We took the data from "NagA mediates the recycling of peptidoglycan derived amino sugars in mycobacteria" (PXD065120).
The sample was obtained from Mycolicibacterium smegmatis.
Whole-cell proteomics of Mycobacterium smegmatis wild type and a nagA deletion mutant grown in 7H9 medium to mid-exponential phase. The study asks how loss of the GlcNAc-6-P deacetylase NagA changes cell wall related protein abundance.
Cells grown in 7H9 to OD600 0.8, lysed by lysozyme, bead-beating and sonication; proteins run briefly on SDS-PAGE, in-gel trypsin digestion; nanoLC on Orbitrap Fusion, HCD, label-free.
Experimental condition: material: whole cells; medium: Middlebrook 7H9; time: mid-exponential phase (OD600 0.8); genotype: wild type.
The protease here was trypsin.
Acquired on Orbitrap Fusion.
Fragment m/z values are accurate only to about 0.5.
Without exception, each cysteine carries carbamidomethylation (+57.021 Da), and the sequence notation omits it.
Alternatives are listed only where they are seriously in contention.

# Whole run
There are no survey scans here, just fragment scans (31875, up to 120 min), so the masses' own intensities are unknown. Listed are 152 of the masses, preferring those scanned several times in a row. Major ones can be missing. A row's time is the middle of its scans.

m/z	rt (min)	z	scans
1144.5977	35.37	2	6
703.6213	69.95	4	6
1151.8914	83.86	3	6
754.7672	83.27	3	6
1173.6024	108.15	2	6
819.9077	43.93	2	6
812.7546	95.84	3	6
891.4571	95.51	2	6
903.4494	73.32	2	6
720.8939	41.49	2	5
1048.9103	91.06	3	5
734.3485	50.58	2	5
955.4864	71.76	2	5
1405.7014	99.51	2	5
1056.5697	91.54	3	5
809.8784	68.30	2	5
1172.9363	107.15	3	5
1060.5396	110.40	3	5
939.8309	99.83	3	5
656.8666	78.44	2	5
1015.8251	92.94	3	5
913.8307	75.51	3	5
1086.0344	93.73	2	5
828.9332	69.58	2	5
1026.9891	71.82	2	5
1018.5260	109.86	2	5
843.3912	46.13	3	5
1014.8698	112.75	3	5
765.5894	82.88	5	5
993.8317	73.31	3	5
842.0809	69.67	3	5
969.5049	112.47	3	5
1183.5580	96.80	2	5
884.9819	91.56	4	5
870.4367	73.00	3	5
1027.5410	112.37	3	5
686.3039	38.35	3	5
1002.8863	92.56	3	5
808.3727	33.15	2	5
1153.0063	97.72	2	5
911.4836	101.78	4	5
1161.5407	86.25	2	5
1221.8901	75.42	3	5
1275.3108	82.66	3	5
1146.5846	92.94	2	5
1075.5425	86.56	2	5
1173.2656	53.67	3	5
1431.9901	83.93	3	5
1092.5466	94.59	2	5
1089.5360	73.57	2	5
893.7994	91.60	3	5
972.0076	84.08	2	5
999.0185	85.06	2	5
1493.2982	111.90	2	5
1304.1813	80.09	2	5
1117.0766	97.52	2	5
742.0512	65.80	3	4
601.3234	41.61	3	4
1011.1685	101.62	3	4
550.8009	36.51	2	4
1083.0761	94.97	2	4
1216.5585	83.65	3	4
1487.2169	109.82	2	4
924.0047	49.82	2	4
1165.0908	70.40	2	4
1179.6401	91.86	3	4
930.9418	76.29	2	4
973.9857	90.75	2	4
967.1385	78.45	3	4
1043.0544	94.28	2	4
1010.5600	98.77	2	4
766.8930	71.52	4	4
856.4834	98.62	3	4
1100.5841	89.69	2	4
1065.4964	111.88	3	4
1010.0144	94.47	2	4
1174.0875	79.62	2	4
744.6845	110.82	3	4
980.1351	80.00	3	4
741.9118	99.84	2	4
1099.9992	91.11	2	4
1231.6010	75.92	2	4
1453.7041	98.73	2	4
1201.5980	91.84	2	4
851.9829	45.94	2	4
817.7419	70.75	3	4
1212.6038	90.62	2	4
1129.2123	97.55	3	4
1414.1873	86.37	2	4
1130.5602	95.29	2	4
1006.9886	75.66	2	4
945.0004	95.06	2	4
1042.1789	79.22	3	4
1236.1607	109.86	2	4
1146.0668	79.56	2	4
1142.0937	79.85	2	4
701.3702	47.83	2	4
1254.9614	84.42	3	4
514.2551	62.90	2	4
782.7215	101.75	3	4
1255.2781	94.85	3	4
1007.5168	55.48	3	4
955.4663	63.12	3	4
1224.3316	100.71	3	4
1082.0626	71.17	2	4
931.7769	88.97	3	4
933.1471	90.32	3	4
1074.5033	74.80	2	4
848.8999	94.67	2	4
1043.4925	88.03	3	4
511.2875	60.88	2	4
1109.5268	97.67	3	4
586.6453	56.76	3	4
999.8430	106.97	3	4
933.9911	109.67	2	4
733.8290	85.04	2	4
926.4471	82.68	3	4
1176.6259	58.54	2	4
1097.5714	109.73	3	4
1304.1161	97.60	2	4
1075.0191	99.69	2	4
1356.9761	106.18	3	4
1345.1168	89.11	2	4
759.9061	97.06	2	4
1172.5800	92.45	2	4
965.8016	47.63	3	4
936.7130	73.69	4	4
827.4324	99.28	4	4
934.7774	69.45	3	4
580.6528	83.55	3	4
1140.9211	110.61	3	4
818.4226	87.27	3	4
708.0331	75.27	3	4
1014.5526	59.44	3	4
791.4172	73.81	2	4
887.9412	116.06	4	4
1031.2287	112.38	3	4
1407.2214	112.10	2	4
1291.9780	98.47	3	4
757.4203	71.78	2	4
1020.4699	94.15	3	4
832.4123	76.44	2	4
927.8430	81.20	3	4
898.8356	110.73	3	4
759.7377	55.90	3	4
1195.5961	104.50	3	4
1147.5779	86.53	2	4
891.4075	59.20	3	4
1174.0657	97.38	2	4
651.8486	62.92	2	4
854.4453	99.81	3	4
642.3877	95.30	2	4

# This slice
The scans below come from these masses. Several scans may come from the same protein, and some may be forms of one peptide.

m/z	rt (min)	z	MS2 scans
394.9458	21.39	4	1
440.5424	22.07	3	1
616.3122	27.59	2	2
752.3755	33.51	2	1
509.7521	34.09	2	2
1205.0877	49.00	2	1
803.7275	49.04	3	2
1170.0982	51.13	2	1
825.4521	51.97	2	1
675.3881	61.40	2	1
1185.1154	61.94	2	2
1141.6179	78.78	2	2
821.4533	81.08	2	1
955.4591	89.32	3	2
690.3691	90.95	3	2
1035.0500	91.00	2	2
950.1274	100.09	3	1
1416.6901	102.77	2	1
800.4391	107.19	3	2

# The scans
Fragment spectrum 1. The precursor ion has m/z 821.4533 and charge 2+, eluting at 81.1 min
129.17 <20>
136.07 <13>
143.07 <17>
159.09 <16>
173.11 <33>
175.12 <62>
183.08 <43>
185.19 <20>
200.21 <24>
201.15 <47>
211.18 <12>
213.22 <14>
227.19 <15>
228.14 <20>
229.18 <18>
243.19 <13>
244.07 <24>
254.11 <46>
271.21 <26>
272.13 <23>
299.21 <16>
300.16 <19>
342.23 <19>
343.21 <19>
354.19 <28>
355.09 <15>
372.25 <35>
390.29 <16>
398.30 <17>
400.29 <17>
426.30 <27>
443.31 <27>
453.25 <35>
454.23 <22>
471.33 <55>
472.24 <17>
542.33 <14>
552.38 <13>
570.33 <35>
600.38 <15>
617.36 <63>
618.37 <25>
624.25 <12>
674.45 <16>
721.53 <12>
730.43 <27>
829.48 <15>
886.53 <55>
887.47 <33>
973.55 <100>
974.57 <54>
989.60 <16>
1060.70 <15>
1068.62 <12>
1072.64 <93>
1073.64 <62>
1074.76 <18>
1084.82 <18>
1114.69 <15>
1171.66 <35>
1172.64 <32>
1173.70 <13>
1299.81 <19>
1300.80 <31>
Identified fragments: 175.12: y1; 617.36: y5; 730.43: y6; 829.48: y7; 886.53: y8; 973.55: y9; 1072.64: y10; 1171.66: y11; 1299.81: y13; 721.53: y15++; 201.15: b2; 343.21: b4; 400.29: b5; 471.33: b6; 570.33: b7; 600.38: y5-NH3; 183.08: b2-H2O; 254.11: b3-H2O; 453.25: b6-H2O; 552.38: b7-H2O; 173.11: a2; 244.07: a3; 443.31: a6; 542.33: a7; 372.25: a5 or y3-NH3; 472.24: b6 M+1; 618.37: y5 M+1; 887.47: y8 M+1; 974.57: y9 M+1; 1073.64: y10 M+1; 1172.64: y11 M+1
Sequence: VTAAGAVVSGVIPMVDR (0.99)
Protein: Orotate phosphoribosyltransferase (pyrE, I7GB03)

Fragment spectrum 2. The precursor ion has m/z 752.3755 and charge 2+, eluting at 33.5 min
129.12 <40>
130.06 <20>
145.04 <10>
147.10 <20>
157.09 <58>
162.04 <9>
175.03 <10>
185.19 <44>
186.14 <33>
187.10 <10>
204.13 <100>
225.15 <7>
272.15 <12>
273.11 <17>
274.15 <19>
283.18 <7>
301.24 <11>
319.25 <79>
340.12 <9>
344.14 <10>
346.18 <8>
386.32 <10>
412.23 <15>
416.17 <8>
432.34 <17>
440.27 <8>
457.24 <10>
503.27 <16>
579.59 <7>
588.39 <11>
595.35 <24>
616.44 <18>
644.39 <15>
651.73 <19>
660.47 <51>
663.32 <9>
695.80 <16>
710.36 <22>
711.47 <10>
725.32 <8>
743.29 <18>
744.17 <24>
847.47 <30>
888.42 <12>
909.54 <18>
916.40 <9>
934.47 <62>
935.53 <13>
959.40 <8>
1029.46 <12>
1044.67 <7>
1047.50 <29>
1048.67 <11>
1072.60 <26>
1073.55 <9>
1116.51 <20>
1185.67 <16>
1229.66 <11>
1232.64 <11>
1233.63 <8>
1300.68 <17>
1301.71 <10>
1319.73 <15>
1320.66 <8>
Identified fragments: 147.10: y1; 204.13: y2; 319.25: y3; 432.34: y4; 595.35: y5; 710.36: y6; 847.47: y7; 934.47: y8; 1047.50: y9; 588.39: y10++; 1232.64: y11; 1319.73: y12; 660.47: y12++; 695.80: y13++; 185.19: b2; 272.15: b3; 457.24: b5; 909.54: b9; 1072.60: b10; 1185.67: b11; 1300.68: b12; 129.12: y1-H2O; 579.59: y10-H2O++; 440.27: b5-NH3; 157.09: a2; 1044.67: a10; 301.24: a4 or y3-H2O; 743.29: parent-H2O++; 711.47: y6 M+1; 935.53: y8 M+1; 1048.67: y9 M+1; 1073.55: b10 M+1; 1233.63: y11 M+1; 1320.66: y12 M+1
Sequence: LASGQLSHDYIDGK (0.99)
Protein: Orotate phosphoribosyltransferase (pyrE, I7GB03)

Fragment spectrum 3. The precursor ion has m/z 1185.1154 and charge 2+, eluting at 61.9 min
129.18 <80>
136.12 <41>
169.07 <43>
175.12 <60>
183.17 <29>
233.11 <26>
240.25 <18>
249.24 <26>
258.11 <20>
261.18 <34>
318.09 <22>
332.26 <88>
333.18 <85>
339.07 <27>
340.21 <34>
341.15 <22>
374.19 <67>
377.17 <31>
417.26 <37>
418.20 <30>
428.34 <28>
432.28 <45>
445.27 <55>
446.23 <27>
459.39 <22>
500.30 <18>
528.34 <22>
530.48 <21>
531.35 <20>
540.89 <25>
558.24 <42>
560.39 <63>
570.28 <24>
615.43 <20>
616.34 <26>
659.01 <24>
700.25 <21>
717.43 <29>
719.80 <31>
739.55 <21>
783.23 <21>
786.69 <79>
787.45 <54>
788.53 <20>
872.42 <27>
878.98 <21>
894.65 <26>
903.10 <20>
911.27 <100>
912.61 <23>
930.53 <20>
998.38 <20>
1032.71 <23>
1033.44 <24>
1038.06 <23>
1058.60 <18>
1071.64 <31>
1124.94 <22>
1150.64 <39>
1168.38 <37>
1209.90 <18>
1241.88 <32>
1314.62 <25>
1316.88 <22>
Identified fragments: 560.39: y6; 786.69: y8; 169.07: b2; 332.26: b3; 445.27: b4; 558.24: b5; 615.43: b6; 872.42: b8; 129.18: y1-H2O; 258.11: y2-H2O; 417.26: a4; 530.48: a5; 428.34: y4-H2O or b4-NH3; 136.12: immonium Y
Sequence: APYILGEKPSPLESTPEGGLGEK (0.90)
Protein: Iron-sulfur-binding reductase (MSMEI_0673, I7FE09)

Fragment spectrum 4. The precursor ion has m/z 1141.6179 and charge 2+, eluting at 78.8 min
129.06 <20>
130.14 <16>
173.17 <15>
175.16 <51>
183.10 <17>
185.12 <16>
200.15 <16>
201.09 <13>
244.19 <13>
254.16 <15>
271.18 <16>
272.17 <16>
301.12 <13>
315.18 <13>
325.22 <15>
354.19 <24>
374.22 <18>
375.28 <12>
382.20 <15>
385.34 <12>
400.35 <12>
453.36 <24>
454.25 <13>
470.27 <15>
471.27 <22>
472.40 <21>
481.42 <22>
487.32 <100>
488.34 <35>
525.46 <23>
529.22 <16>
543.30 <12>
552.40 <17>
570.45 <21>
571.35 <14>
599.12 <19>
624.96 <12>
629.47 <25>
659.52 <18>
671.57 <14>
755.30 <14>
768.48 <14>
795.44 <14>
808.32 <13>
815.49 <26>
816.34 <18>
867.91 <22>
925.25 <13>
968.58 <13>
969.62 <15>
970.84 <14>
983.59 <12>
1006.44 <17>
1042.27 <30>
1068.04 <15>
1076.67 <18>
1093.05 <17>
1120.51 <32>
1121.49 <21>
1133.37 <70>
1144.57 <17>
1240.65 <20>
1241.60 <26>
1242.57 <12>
Against scan 1, the neutral mass is about 640.33 Da heavier. Shared peaks include that scan's b5, b6, b7 and y1.
Identified fragments: 175.16: y1; 374.22: y4; 487.32: y5; 659.52: y7; 815.49: y8; 629.47: y12++; 272.17: b3; 400.35: b5; 471.27: b6; 570.45: b7; 470.27: y5-NH3; 1240.65: y12-NH3; 183.10: b2-H2O; 254.16: b3-H2O; 325.22: b4-H2O; 382.20: b5-H2O; 453.36: b6-H2O; 552.40: b7-H2O; 795.44: b10-H2O; 173.17: a2; 244.19: a3; 315.18: a4; 488.34: y5 M+1
Sequence: VTAAGAVVSGVIPMVDRGDIAAGR (0.99)
Protein: Orotate phosphoribosyltransferase (pyrE, I7GB03)

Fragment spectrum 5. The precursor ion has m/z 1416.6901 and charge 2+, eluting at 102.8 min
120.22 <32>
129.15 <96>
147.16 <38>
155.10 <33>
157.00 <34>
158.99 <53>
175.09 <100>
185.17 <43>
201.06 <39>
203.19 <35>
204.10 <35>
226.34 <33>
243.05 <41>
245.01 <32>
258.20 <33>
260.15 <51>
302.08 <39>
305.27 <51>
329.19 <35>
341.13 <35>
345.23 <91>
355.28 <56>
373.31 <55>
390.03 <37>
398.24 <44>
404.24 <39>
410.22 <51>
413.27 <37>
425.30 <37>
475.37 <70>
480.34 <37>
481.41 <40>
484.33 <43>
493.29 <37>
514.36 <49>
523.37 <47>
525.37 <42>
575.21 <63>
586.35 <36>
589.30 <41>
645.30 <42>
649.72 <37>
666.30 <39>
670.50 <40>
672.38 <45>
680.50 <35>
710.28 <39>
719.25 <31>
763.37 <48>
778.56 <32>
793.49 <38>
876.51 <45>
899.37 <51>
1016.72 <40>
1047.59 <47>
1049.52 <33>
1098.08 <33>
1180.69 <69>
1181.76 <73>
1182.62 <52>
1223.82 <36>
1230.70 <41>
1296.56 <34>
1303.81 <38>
Identified fragments: 147.16: y1; 204.10: y2; 305.27: y3; 404.24: y4; 899.37: y9; 1180.69: y12; 1230.70: y25++; 203.19: b2; 260.15: b3; 373.31: b4; 129.15: y1-H2O; 185.17: b2-H2O; 355.28: b4-H2O; 484.33: b5-H2O; 175.09: a2
Sequence: AMGIEYDAVGGLTMGADPLAHGVAMVTGK (0.90)
Protein: Orotate phosphoribosyltransferase (pyrE, I7GB03)

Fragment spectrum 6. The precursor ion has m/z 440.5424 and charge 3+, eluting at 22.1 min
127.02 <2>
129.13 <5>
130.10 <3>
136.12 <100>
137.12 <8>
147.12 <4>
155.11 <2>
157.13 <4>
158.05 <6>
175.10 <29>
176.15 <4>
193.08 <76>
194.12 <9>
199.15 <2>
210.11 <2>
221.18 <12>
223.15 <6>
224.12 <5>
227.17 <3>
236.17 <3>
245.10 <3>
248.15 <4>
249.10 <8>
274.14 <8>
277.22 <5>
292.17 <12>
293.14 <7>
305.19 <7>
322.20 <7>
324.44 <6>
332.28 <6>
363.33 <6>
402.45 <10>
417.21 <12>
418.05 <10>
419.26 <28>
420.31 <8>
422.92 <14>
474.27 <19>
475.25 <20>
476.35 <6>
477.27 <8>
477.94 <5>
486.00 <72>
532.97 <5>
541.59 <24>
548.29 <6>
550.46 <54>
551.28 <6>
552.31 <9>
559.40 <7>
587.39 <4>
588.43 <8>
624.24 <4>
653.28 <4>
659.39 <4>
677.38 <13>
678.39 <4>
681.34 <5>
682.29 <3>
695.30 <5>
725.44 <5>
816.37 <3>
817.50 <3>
Identified fragments: 175.10: y1; 419.26: y3; 548.29: y4; 677.38: y5; 417.21: y6++; 486.00: y7++; 550.46: y8++; 221.18: b2; 193.08: a2; 136.12: immonium Y; 420.31: y3 M+1; 678.39: y5 M+1
Sequence: GYEHREEPFR (0.99)
Protein: Orotate phosphoribosyltransferase (pyrE, I7GB03)

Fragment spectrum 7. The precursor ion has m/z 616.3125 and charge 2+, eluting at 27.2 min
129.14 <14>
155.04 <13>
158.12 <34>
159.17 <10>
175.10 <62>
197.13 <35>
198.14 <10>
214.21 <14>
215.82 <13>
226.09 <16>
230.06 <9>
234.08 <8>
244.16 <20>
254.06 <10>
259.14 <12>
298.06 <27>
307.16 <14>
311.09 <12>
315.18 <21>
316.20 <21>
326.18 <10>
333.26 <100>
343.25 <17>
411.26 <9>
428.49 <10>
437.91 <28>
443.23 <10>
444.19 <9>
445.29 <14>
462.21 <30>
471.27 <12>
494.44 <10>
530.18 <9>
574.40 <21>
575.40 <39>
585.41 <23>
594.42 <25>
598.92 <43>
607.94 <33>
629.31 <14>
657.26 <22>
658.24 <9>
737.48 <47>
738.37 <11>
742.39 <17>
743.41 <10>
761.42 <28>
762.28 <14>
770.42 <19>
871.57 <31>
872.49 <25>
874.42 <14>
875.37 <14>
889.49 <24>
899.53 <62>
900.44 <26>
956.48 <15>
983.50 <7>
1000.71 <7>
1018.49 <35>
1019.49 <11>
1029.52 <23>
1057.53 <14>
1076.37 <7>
Identified fragments: 175.10: y1; 333.26: y3; 462.21: y4; 575.40: y5; 761.42: y6; 889.49: y7; 1018.49: y8; 214.21: b2; 343.25: b3; 471.27: b4; 657.26: b5; 770.42: b6; 899.53: b7; 956.48: b8; 1057.53: b9; 158.12: y1-NH3; 259.14: y2-NH3; 197.13: b2-NH3; 326.18: b3-NH3; 443.23: a4; 629.31: a5; 742.39: a6; 1029.52: a9; 315.18: a3 or y3-H2O; 445.29: y7++ or y4-NH3; 658.24: b5 M+1; 762.28: y6 M+1; 900.44: b7 M+1; 1019.49: y8 M+1
Sequence: GREQWIEGTR (0.99)
Protein: Orotate phosphoribosyltransferase (pyrE, I7GB03)

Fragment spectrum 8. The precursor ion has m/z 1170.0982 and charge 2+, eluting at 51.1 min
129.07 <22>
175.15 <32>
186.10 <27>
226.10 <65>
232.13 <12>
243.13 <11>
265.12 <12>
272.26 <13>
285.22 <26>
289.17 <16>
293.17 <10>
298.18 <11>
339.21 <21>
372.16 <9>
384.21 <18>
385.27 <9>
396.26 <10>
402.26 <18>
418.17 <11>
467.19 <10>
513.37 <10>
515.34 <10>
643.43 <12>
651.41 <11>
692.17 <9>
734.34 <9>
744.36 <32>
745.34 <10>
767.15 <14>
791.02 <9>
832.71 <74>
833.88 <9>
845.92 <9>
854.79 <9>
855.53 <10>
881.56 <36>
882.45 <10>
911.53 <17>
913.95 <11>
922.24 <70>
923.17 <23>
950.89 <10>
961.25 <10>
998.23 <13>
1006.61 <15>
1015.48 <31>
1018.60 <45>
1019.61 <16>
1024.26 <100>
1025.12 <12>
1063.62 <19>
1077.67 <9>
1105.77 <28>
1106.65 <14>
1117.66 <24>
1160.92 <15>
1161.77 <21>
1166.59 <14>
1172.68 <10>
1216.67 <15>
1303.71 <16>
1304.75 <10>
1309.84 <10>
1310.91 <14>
Identified fragments: 175.15: y1; 289.17: y2; 402.26: y3; 515.34: y4; 643.43: y5; 744.36: y6; 881.56: y7; 1018.60: y8; 1117.66: y9; 1216.67: y10; 1303.71: y11; 791.02: y13++; 911.53: y16++; 1024.26: y18++; 1105.77: y19++; 293.17: b2; 384.21: y3-H2O; 372.16: b3-H2O; 265.12: a2; 745.34: y6 M+1; 882.45: y7 M+1; 1019.61: y8 M+1; 1304.75: y11 M+1
Sequence: EYPQLGANYSVVHHTQLLNR (0.99)
Protein: Iron-sulfur-binding reductase (MSMEI_0673, I7FE09)

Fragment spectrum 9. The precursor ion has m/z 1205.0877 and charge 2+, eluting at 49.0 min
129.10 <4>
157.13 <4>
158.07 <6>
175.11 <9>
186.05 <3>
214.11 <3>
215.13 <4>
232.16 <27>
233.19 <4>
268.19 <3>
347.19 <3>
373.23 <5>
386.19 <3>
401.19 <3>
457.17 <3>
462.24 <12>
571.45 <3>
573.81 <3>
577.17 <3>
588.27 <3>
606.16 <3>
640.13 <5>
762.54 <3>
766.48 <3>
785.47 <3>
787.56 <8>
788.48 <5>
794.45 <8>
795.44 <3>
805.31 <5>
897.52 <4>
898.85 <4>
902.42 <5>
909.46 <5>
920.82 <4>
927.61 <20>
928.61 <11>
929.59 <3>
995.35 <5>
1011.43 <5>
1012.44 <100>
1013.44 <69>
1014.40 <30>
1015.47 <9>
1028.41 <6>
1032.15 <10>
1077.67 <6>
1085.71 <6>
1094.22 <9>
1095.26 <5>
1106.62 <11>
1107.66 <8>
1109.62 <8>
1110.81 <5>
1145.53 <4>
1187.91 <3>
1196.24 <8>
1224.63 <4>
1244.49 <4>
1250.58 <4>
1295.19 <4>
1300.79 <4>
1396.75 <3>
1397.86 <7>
Relative to scan 2, this peptide measures about 905.42 Da heavier. Shared peaks include that scan's b5, b9 and b12. Moved by the same mass: that scan's y2 to 1109.62 (y10 here), y3 to 1224.63 (y11 here).
Identified fragments: 175.11: y1; 462.24: y4; 577.17: y5; 1109.62: y10; 1224.63: y11; 457.17: b5; 794.45: b8; 909.46: b9; 1300.79: b12; 158.07: y1-NH3; 1032.15: y18-H2O++; 766.48: a8; 1196.24: parent-H2O++; 795.44: b8 M+1; 1110.81: y10 M+1
Sequence: LASGQLSHDYIDGKYAIDTGER (0.90)
Protein: Orotate phosphoribosyltransferase (pyrE, I7GB03)

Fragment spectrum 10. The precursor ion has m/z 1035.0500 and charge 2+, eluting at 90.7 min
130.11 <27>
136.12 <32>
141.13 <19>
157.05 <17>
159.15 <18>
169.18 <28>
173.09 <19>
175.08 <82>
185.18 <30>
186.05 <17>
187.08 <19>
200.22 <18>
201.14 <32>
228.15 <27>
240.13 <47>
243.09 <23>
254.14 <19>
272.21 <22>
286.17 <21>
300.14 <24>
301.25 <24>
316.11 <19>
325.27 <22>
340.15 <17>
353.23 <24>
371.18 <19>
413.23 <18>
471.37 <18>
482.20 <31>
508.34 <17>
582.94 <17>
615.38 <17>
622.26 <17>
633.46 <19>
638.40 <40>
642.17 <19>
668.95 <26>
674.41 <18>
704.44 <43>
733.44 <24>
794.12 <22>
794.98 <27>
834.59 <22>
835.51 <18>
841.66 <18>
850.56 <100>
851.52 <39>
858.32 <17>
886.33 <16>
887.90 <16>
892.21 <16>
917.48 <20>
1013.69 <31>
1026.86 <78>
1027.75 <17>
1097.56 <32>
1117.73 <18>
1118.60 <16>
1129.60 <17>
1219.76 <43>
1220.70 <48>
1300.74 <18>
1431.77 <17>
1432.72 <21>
Identified fragments: 175.08: y1; 733.44: y6; 1219.76: y10; 1431.77: y12; 169.18: b2; 240.13: b3; 353.23: b4; 482.20: b5; 638.40: b6; 850.56: b8; 633.46: b11++; 668.95: b12++; 704.44: b13++; 157.05: y1-H2O; 141.13: a2; 325.27: a4; 1026.86: parent-NH3++; 159.15: immonium W; 851.52: b8 M+1
Sequence: PAAIERPDTWQAAFNLIR (0.99)
Protein: Orotate phosphoribosyltransferase (pyrE, I7GB03)

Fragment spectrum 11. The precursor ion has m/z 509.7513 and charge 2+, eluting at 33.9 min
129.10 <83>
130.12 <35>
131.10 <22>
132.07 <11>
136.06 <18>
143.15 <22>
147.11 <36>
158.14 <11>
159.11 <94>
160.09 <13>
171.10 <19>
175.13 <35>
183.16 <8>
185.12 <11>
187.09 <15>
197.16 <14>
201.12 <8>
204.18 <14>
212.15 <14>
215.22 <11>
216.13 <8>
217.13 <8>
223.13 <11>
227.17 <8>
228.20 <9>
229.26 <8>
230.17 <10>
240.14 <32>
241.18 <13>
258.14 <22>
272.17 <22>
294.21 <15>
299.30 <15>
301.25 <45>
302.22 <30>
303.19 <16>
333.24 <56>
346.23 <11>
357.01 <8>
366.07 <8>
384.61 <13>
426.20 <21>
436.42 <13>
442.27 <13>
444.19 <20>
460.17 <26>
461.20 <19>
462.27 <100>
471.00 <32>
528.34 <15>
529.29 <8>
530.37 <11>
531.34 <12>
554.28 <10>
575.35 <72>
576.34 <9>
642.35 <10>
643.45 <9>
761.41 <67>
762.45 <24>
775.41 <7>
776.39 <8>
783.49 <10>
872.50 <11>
Against scan 7, this peptide measures about 213.12 Da lighter. Recurring here: that scan's y1, y3, y4, y5 and y6. Shifted by that mass: scan 7's b4 to 258.14 (b2 here), b5 to 444.19 (b3 here).
Identified fragments: 175.13: y1; 333.24: y3; 462.27: y4; 575.35: y5; 761.41: y6; 258.14: b2; 444.19: b3; 158.14: y1-NH3; 872.50: y7-NH3; 240.14: b2-H2O; 426.20: b3-H2O; 230.17: a2; 159.11: immonium W; 576.34: y5 M+1; 762.45: y6 M+1
Sequence: EQWIEGTR (0.99)
Protein: Orotate phosphoribosyltransferase (pyrE, I7GB03)

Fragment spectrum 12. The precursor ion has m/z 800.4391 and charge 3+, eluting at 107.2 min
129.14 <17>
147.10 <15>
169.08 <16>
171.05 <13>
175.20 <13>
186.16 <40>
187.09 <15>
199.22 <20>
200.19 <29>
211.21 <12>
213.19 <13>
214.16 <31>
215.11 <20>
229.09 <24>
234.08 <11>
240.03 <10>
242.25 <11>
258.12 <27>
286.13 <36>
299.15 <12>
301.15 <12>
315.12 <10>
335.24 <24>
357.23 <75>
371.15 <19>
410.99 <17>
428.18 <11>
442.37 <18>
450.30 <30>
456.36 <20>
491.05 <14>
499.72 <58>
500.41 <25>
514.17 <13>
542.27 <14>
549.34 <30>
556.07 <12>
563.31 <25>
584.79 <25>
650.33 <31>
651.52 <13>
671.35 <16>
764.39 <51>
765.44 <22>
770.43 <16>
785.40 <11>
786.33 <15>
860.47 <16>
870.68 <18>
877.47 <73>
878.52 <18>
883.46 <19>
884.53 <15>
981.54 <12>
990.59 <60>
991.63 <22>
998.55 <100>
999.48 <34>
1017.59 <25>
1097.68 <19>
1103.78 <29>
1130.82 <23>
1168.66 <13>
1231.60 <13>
Identified fragments: 147.10: y1; 234.08: y2; 335.24: y3; 450.30: y4; 563.31: y5; 650.33: y6; 764.39: y7; 877.47: y8; 990.59: y9; 1103.78: y10; 1231.60: y11; 214.16: b2; 542.27: b5; 671.35: b6; 770.43: b7; 883.46: b8; 442.37: b8++; 998.55: b9; 499.72: b9++; 1097.68: b10; 549.34: b10++; 1168.66: b11; 584.79: b11++; 129.14: y1-H2O; 860.47: y8-NH3; 981.54: b9-NH3; 186.16: a2; 315.12: a3; 651.52: y6 M+1; 765.44: y7 M+1; 878.52: y8 M+1; 991.63: y9 M+1; 999.48: b9 M+1
Sequence: NVEKAEVLDVAQLLLNSLDTSK (0.99)
Protein: Iron-sulfur-binding reductase (MSMEI_0673, I7FE09)

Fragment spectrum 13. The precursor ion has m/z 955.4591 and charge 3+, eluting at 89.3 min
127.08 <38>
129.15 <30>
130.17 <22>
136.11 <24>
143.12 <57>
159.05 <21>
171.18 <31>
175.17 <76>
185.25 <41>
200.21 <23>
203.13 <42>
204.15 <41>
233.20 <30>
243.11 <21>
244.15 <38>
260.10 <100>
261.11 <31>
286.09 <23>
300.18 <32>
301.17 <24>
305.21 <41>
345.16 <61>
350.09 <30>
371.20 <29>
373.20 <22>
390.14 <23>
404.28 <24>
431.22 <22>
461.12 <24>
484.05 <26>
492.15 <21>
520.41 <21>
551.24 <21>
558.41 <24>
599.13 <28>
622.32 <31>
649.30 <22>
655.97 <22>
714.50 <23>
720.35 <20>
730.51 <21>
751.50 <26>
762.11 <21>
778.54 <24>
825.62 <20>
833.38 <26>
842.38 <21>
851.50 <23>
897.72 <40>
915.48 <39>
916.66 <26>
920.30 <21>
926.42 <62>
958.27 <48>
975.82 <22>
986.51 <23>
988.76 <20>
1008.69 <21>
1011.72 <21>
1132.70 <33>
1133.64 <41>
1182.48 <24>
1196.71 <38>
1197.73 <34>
Relative to scan 5, this peptide measures about 31.99 Da heavier. Recurring here: scan 5's b2, b3, b4, y2, y3 and y4.
Identified fragments: 204.15: y2; 305.21: y3; 404.28: y4; 551.24: y5; 622.32: y6; 778.54: y8; 915.48: y9; 986.51: y10; 1196.71: y12; 599.13: y12++; 720.35: y15++; 958.27: y20++; 1182.48: y24++; 203.13: b2; 260.10: b3; 373.20: b4; 851.50: b8; 129.15: y1-H2O; 833.38: b8-H2O; 175.17: a2; 136.11: immonium Y; 916.66: y9 M+1; 1197.73: y12 M+1
Sequence: AMGIEYDAVGGLTM[+15.9949]GADPLAHGVAM[+15.9949]VTGK (0.99)
Protein: Orotate phosphoribosyltransferase (pyrE, I7GB03)

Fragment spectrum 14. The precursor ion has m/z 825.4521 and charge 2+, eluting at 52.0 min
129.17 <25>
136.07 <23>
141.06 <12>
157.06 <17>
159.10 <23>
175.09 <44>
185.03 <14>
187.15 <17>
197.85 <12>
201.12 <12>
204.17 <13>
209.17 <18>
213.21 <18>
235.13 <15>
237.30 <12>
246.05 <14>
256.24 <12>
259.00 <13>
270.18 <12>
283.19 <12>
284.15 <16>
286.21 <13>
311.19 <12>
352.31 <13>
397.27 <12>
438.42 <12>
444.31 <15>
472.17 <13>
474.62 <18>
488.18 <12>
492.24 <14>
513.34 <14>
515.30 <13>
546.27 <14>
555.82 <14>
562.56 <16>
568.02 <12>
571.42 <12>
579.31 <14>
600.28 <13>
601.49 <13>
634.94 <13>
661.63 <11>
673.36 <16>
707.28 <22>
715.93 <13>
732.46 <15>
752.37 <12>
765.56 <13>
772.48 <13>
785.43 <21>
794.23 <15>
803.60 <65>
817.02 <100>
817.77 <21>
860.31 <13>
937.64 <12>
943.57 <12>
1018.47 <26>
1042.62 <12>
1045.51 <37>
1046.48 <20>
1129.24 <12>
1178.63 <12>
Identified fragments: 175.09: y1; 707.28: y6; 937.64: y8; 1178.63: y10; 270.18: b2; 472.17: b4; 600.28: b5; 943.57: b8; 1042.62: b9; 157.06: y1-H2O; 129.17: a1; 444.31: a4 or y4-NH3
Sequence: RITTQITEVFGQTR (0.99)
Protein: Iron-sulfur-binding reductase (MSMEI_0673, I7FE09)

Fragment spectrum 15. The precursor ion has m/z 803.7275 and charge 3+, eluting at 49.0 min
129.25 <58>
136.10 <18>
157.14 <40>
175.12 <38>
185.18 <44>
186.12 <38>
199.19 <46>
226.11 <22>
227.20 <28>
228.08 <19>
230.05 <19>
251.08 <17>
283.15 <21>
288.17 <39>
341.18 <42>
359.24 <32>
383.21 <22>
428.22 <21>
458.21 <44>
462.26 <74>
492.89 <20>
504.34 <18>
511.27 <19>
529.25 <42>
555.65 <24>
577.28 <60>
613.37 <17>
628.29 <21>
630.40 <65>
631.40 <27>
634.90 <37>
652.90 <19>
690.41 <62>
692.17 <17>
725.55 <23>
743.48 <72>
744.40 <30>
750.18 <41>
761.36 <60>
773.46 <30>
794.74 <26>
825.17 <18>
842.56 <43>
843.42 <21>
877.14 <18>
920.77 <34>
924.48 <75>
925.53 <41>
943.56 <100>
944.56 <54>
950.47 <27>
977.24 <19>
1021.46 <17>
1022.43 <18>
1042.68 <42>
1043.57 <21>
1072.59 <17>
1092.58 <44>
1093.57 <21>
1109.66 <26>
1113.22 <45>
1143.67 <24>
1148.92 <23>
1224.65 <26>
Same neutral mass as scan 9, at another charge and at about the same time. The peaks in common include that scan's y1, y4, y5, y10 and y11.
Identified fragments: 175.12: y1; 462.26: y4; 577.28: y5; 690.41: y6; 761.36: y7; 924.48: y8; 1109.66: y10; 1224.65: y11; 877.14: y15++; 920.77: y16++; 977.24: y17++; 1113.22: y20++; 1148.92: y21++; 185.18: b2; 1072.59: b10; 743.48: b14++; 825.17: b15++; 157.14: a2 or y1-H2O; 136.10: immonium Y; 925.53: y8 M+1
Sequence: LASGQLSHDYIDGKYAIDTGER (0.99)
Protein: Orotate phosphoribosyltransferase (pyrE, I7GB03)

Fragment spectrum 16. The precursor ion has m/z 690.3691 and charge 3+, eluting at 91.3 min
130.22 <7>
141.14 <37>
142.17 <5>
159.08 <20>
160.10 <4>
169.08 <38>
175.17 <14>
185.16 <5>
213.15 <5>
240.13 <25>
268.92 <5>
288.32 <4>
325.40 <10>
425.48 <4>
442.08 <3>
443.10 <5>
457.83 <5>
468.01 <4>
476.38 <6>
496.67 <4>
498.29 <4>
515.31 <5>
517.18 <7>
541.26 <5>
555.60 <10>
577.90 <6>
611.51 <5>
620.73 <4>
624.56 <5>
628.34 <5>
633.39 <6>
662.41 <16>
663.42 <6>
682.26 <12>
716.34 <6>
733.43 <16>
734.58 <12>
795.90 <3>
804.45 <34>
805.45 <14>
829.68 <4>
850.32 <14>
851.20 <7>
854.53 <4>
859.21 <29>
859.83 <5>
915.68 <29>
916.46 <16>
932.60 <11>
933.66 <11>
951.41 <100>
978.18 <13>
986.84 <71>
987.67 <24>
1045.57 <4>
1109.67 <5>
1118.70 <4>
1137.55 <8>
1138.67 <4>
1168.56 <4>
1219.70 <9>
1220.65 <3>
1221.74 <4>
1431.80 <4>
The same neutral mass as scan 10, in a different charge state. Shared peaks include scan 10's b2, b3, b11++, y1, y6, y10 and y12.
Identified fragments: 175.17: y1; 288.32: y2; 515.31: y4; 662.41: y5; 733.43: y6; 804.45: y7; 932.60: y8; 1118.70: y9; 1219.70: y10; 1431.80: y12; 859.21: y14++; 915.68: y15++; 986.84: y17++; 169.08: b2; 240.13: b3; 476.38: b9++; 1137.55: b10; 633.39: b11++; 498.29: y4-NH3; 141.14: a2; 951.41: b9 or y16++; 159.08: immonium W; 663.42: y5 M+1; 805.45: y7 M+1; 1138.67: b10 M+1; 1220.65: y10 M+1
Sequence: PAAIERPDTWQAAFNLIR (0.99)
Protein: Orotate phosphoribosyltransferase (pyrE, I7GB03)

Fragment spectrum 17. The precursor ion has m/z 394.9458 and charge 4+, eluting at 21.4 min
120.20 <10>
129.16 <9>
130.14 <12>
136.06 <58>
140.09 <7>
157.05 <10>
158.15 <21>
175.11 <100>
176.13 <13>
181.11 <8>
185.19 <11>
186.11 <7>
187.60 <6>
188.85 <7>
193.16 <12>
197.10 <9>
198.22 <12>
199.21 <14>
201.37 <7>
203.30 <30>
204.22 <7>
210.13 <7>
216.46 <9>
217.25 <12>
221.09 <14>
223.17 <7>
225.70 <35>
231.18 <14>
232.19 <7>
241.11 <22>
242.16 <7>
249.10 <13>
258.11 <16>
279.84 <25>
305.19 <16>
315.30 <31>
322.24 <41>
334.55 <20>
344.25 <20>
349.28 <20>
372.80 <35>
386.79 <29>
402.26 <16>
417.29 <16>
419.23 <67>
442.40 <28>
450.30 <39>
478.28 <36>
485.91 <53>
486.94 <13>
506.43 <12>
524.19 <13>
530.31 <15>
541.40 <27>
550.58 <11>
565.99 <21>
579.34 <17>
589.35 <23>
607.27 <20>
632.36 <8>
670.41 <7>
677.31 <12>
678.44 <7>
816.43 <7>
Against scan 6, this peptide measures about 257.15 Da heavier. Shared peaks include that scan's y1, y3, y5, y6++, y7++ and y8++. Shifted by that mass: that scan's b2 to 478.28 (b4 here).
Identified fragments: 175.11: y1; 322.24: y2; 419.23: y3; 210.13: y3++; 677.31: y5; 417.29: y6++; 485.91: y7++; 550.58: y8++; 258.11: b2; 315.30: b3; 478.28: b4; 607.27: b5; 372.80: b6++; 305.19: y2-NH3; 402.26: y3-NH3; 530.31: y4-H2O; 816.43: y6-NH3; 241.11: b2-NH3; 506.43: b8-H2O++; 579.34: a5; 158.15: y1-NH3 or b3++; 450.30: a4 or b7++; 120.20: immonium F; 136.06: immonium Y; 678.44: y5 M+1
Sequence: TRGYEHREEPFR (0.99)
Protein: Orotate phosphoribosyltransferase (pyrE, I7GB03)

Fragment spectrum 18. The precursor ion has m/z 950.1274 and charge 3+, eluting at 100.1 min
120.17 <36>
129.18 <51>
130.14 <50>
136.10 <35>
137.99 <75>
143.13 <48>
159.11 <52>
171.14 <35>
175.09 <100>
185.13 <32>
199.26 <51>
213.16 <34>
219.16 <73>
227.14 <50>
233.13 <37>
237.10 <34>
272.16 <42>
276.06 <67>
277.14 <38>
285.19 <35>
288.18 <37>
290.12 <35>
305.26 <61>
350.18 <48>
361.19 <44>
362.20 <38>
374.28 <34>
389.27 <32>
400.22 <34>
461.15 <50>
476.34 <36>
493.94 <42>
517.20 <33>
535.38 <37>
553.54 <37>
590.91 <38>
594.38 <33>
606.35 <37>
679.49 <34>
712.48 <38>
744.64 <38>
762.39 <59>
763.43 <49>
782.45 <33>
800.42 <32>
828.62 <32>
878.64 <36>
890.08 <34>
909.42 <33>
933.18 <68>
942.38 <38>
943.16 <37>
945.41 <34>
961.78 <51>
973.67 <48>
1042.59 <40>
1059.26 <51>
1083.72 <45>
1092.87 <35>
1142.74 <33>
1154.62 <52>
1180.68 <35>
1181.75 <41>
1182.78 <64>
Against scan 13, the neutral mass is about 16.00 Da lighter. The peaks in common include that scan's y3. Shifted by that mass, divided by the ion's charge: scan 13's y5 to 535.38, y6 to 606.35, y8 to 762.39, y12 to 1180.68, y15++ to 712.48.
Identified fragments: 305.26: y3; 535.38: y5; 606.35: y6; 762.39: y8; 1083.72: y11; 1180.68: y12; 712.48: y15++; 828.62: y17++; 942.38: y20++; 219.16: b2; 276.06: b3; 389.27: b4; 129.18: y1-H2O; 136.10: immonium Y
Sequence: AM[+15.9949]GIEYDAVGGLTMGADPLAHGVAMVTGK (0.90)
Protein: Orotate phosphoribosyltransferase (pyrE, I7GB03)

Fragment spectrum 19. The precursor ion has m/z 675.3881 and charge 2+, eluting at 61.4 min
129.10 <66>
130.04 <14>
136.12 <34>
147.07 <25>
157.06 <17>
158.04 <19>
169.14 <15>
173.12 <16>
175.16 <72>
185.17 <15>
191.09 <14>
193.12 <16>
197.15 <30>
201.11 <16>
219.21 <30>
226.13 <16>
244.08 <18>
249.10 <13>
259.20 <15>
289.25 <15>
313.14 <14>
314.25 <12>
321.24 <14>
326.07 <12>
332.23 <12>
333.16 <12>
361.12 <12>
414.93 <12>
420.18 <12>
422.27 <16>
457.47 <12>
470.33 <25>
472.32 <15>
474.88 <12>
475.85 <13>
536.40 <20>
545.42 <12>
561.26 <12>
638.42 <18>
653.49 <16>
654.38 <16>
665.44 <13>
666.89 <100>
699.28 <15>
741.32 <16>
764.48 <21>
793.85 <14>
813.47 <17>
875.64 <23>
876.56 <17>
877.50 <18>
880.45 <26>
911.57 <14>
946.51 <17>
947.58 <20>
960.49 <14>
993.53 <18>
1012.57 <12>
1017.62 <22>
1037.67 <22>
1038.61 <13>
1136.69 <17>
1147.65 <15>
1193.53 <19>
Identified fragments: 175.16: y1; 1037.67: y9; 1136.69: y10; 1193.53: y11; 313.14: b3; 699.28: b7; 911.57: b9; 1012.57: b10; 157.06: y1-H2O; 158.04: y1-NH3; 321.24: y2-NH3; 422.27: y3-NH3; 197.15: b2-NH3; 129.10: a1; 136.12: immonium Y; 1038.61: y9 M+1
Sequence: RGVPFAALVTYR (0.99)
Protein: Orotate phosphoribosyltransferase (pyrE, I7GB03)

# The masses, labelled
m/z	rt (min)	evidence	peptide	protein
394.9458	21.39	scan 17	TRGYEHREEPFR	pyrE
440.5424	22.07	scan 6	GYEHREEPFR	pyrE
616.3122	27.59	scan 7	GREQWIEGTR	pyrE
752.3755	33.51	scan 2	LASGQLSHDYIDGK	pyrE
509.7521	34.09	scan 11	EQWIEGTR	pyrE
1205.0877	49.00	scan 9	LASGQLSHDYIDGKYAIDTGER	pyrE
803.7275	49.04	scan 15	LASGQLSHDYIDGKYAIDTGER	pyrE
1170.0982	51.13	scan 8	EYPQLGANYSVVHHTQLLNR	Iron-sulfur-binding reductase (I7FE09)
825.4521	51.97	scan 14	RITTQITEVFGQTR	Iron-sulfur-binding reductase (I7FE09)
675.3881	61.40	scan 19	RGVPFAALVTYR	pyrE
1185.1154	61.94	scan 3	APYILGEKPSPLESTPEGGLGEK	Iron-sulfur-binding reductase (I7FE09)
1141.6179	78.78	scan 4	VTAAGAVVSGVIPMVDRGDIAAGR	pyrE
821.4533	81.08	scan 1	VTAAGAVVSGVIPMVDR	pyrE
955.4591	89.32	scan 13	AMGIEYDAVGGLTM[+15.9949]GADPLAHGVAM[+15.9949]VTGK	pyrE
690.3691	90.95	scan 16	PAAIERPDTWQAAFNLIR	pyrE
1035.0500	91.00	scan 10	PAAIERPDTWQAAFNLIR	pyrE
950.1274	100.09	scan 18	AM[+15.9949]GIEYDAVGGLTMGADPLAHGVAMVTGK	pyrE
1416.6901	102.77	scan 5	AMGIEYDAVGGLTMGADPLAHGVAMVTGK	pyrE
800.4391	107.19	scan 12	NVEKAEVLDVAQLLLNSLDTSK	Iron-sulfur-binding reductase (I7FE09)

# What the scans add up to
- Scans 1, 2, 4, 5, 6, 7, 9, 10, 11, 13, 15, 16, 17, 18 and 19: 11 peptides of Orotate phosphoribosyltransferase (pyrE, I7GB03). These scans cover residues 2-53, 67-95, 108-117, 144-167 and 171-182 of its 192 residues.
- Scans 3, 8, 12 and 14: 4 peptides of Iron-sulfur-binding reductase (MSMEI_0673, I7FE09). These scans cover residues 54-67, 337-359, 591-610 and 728-749 of its 1042 residues.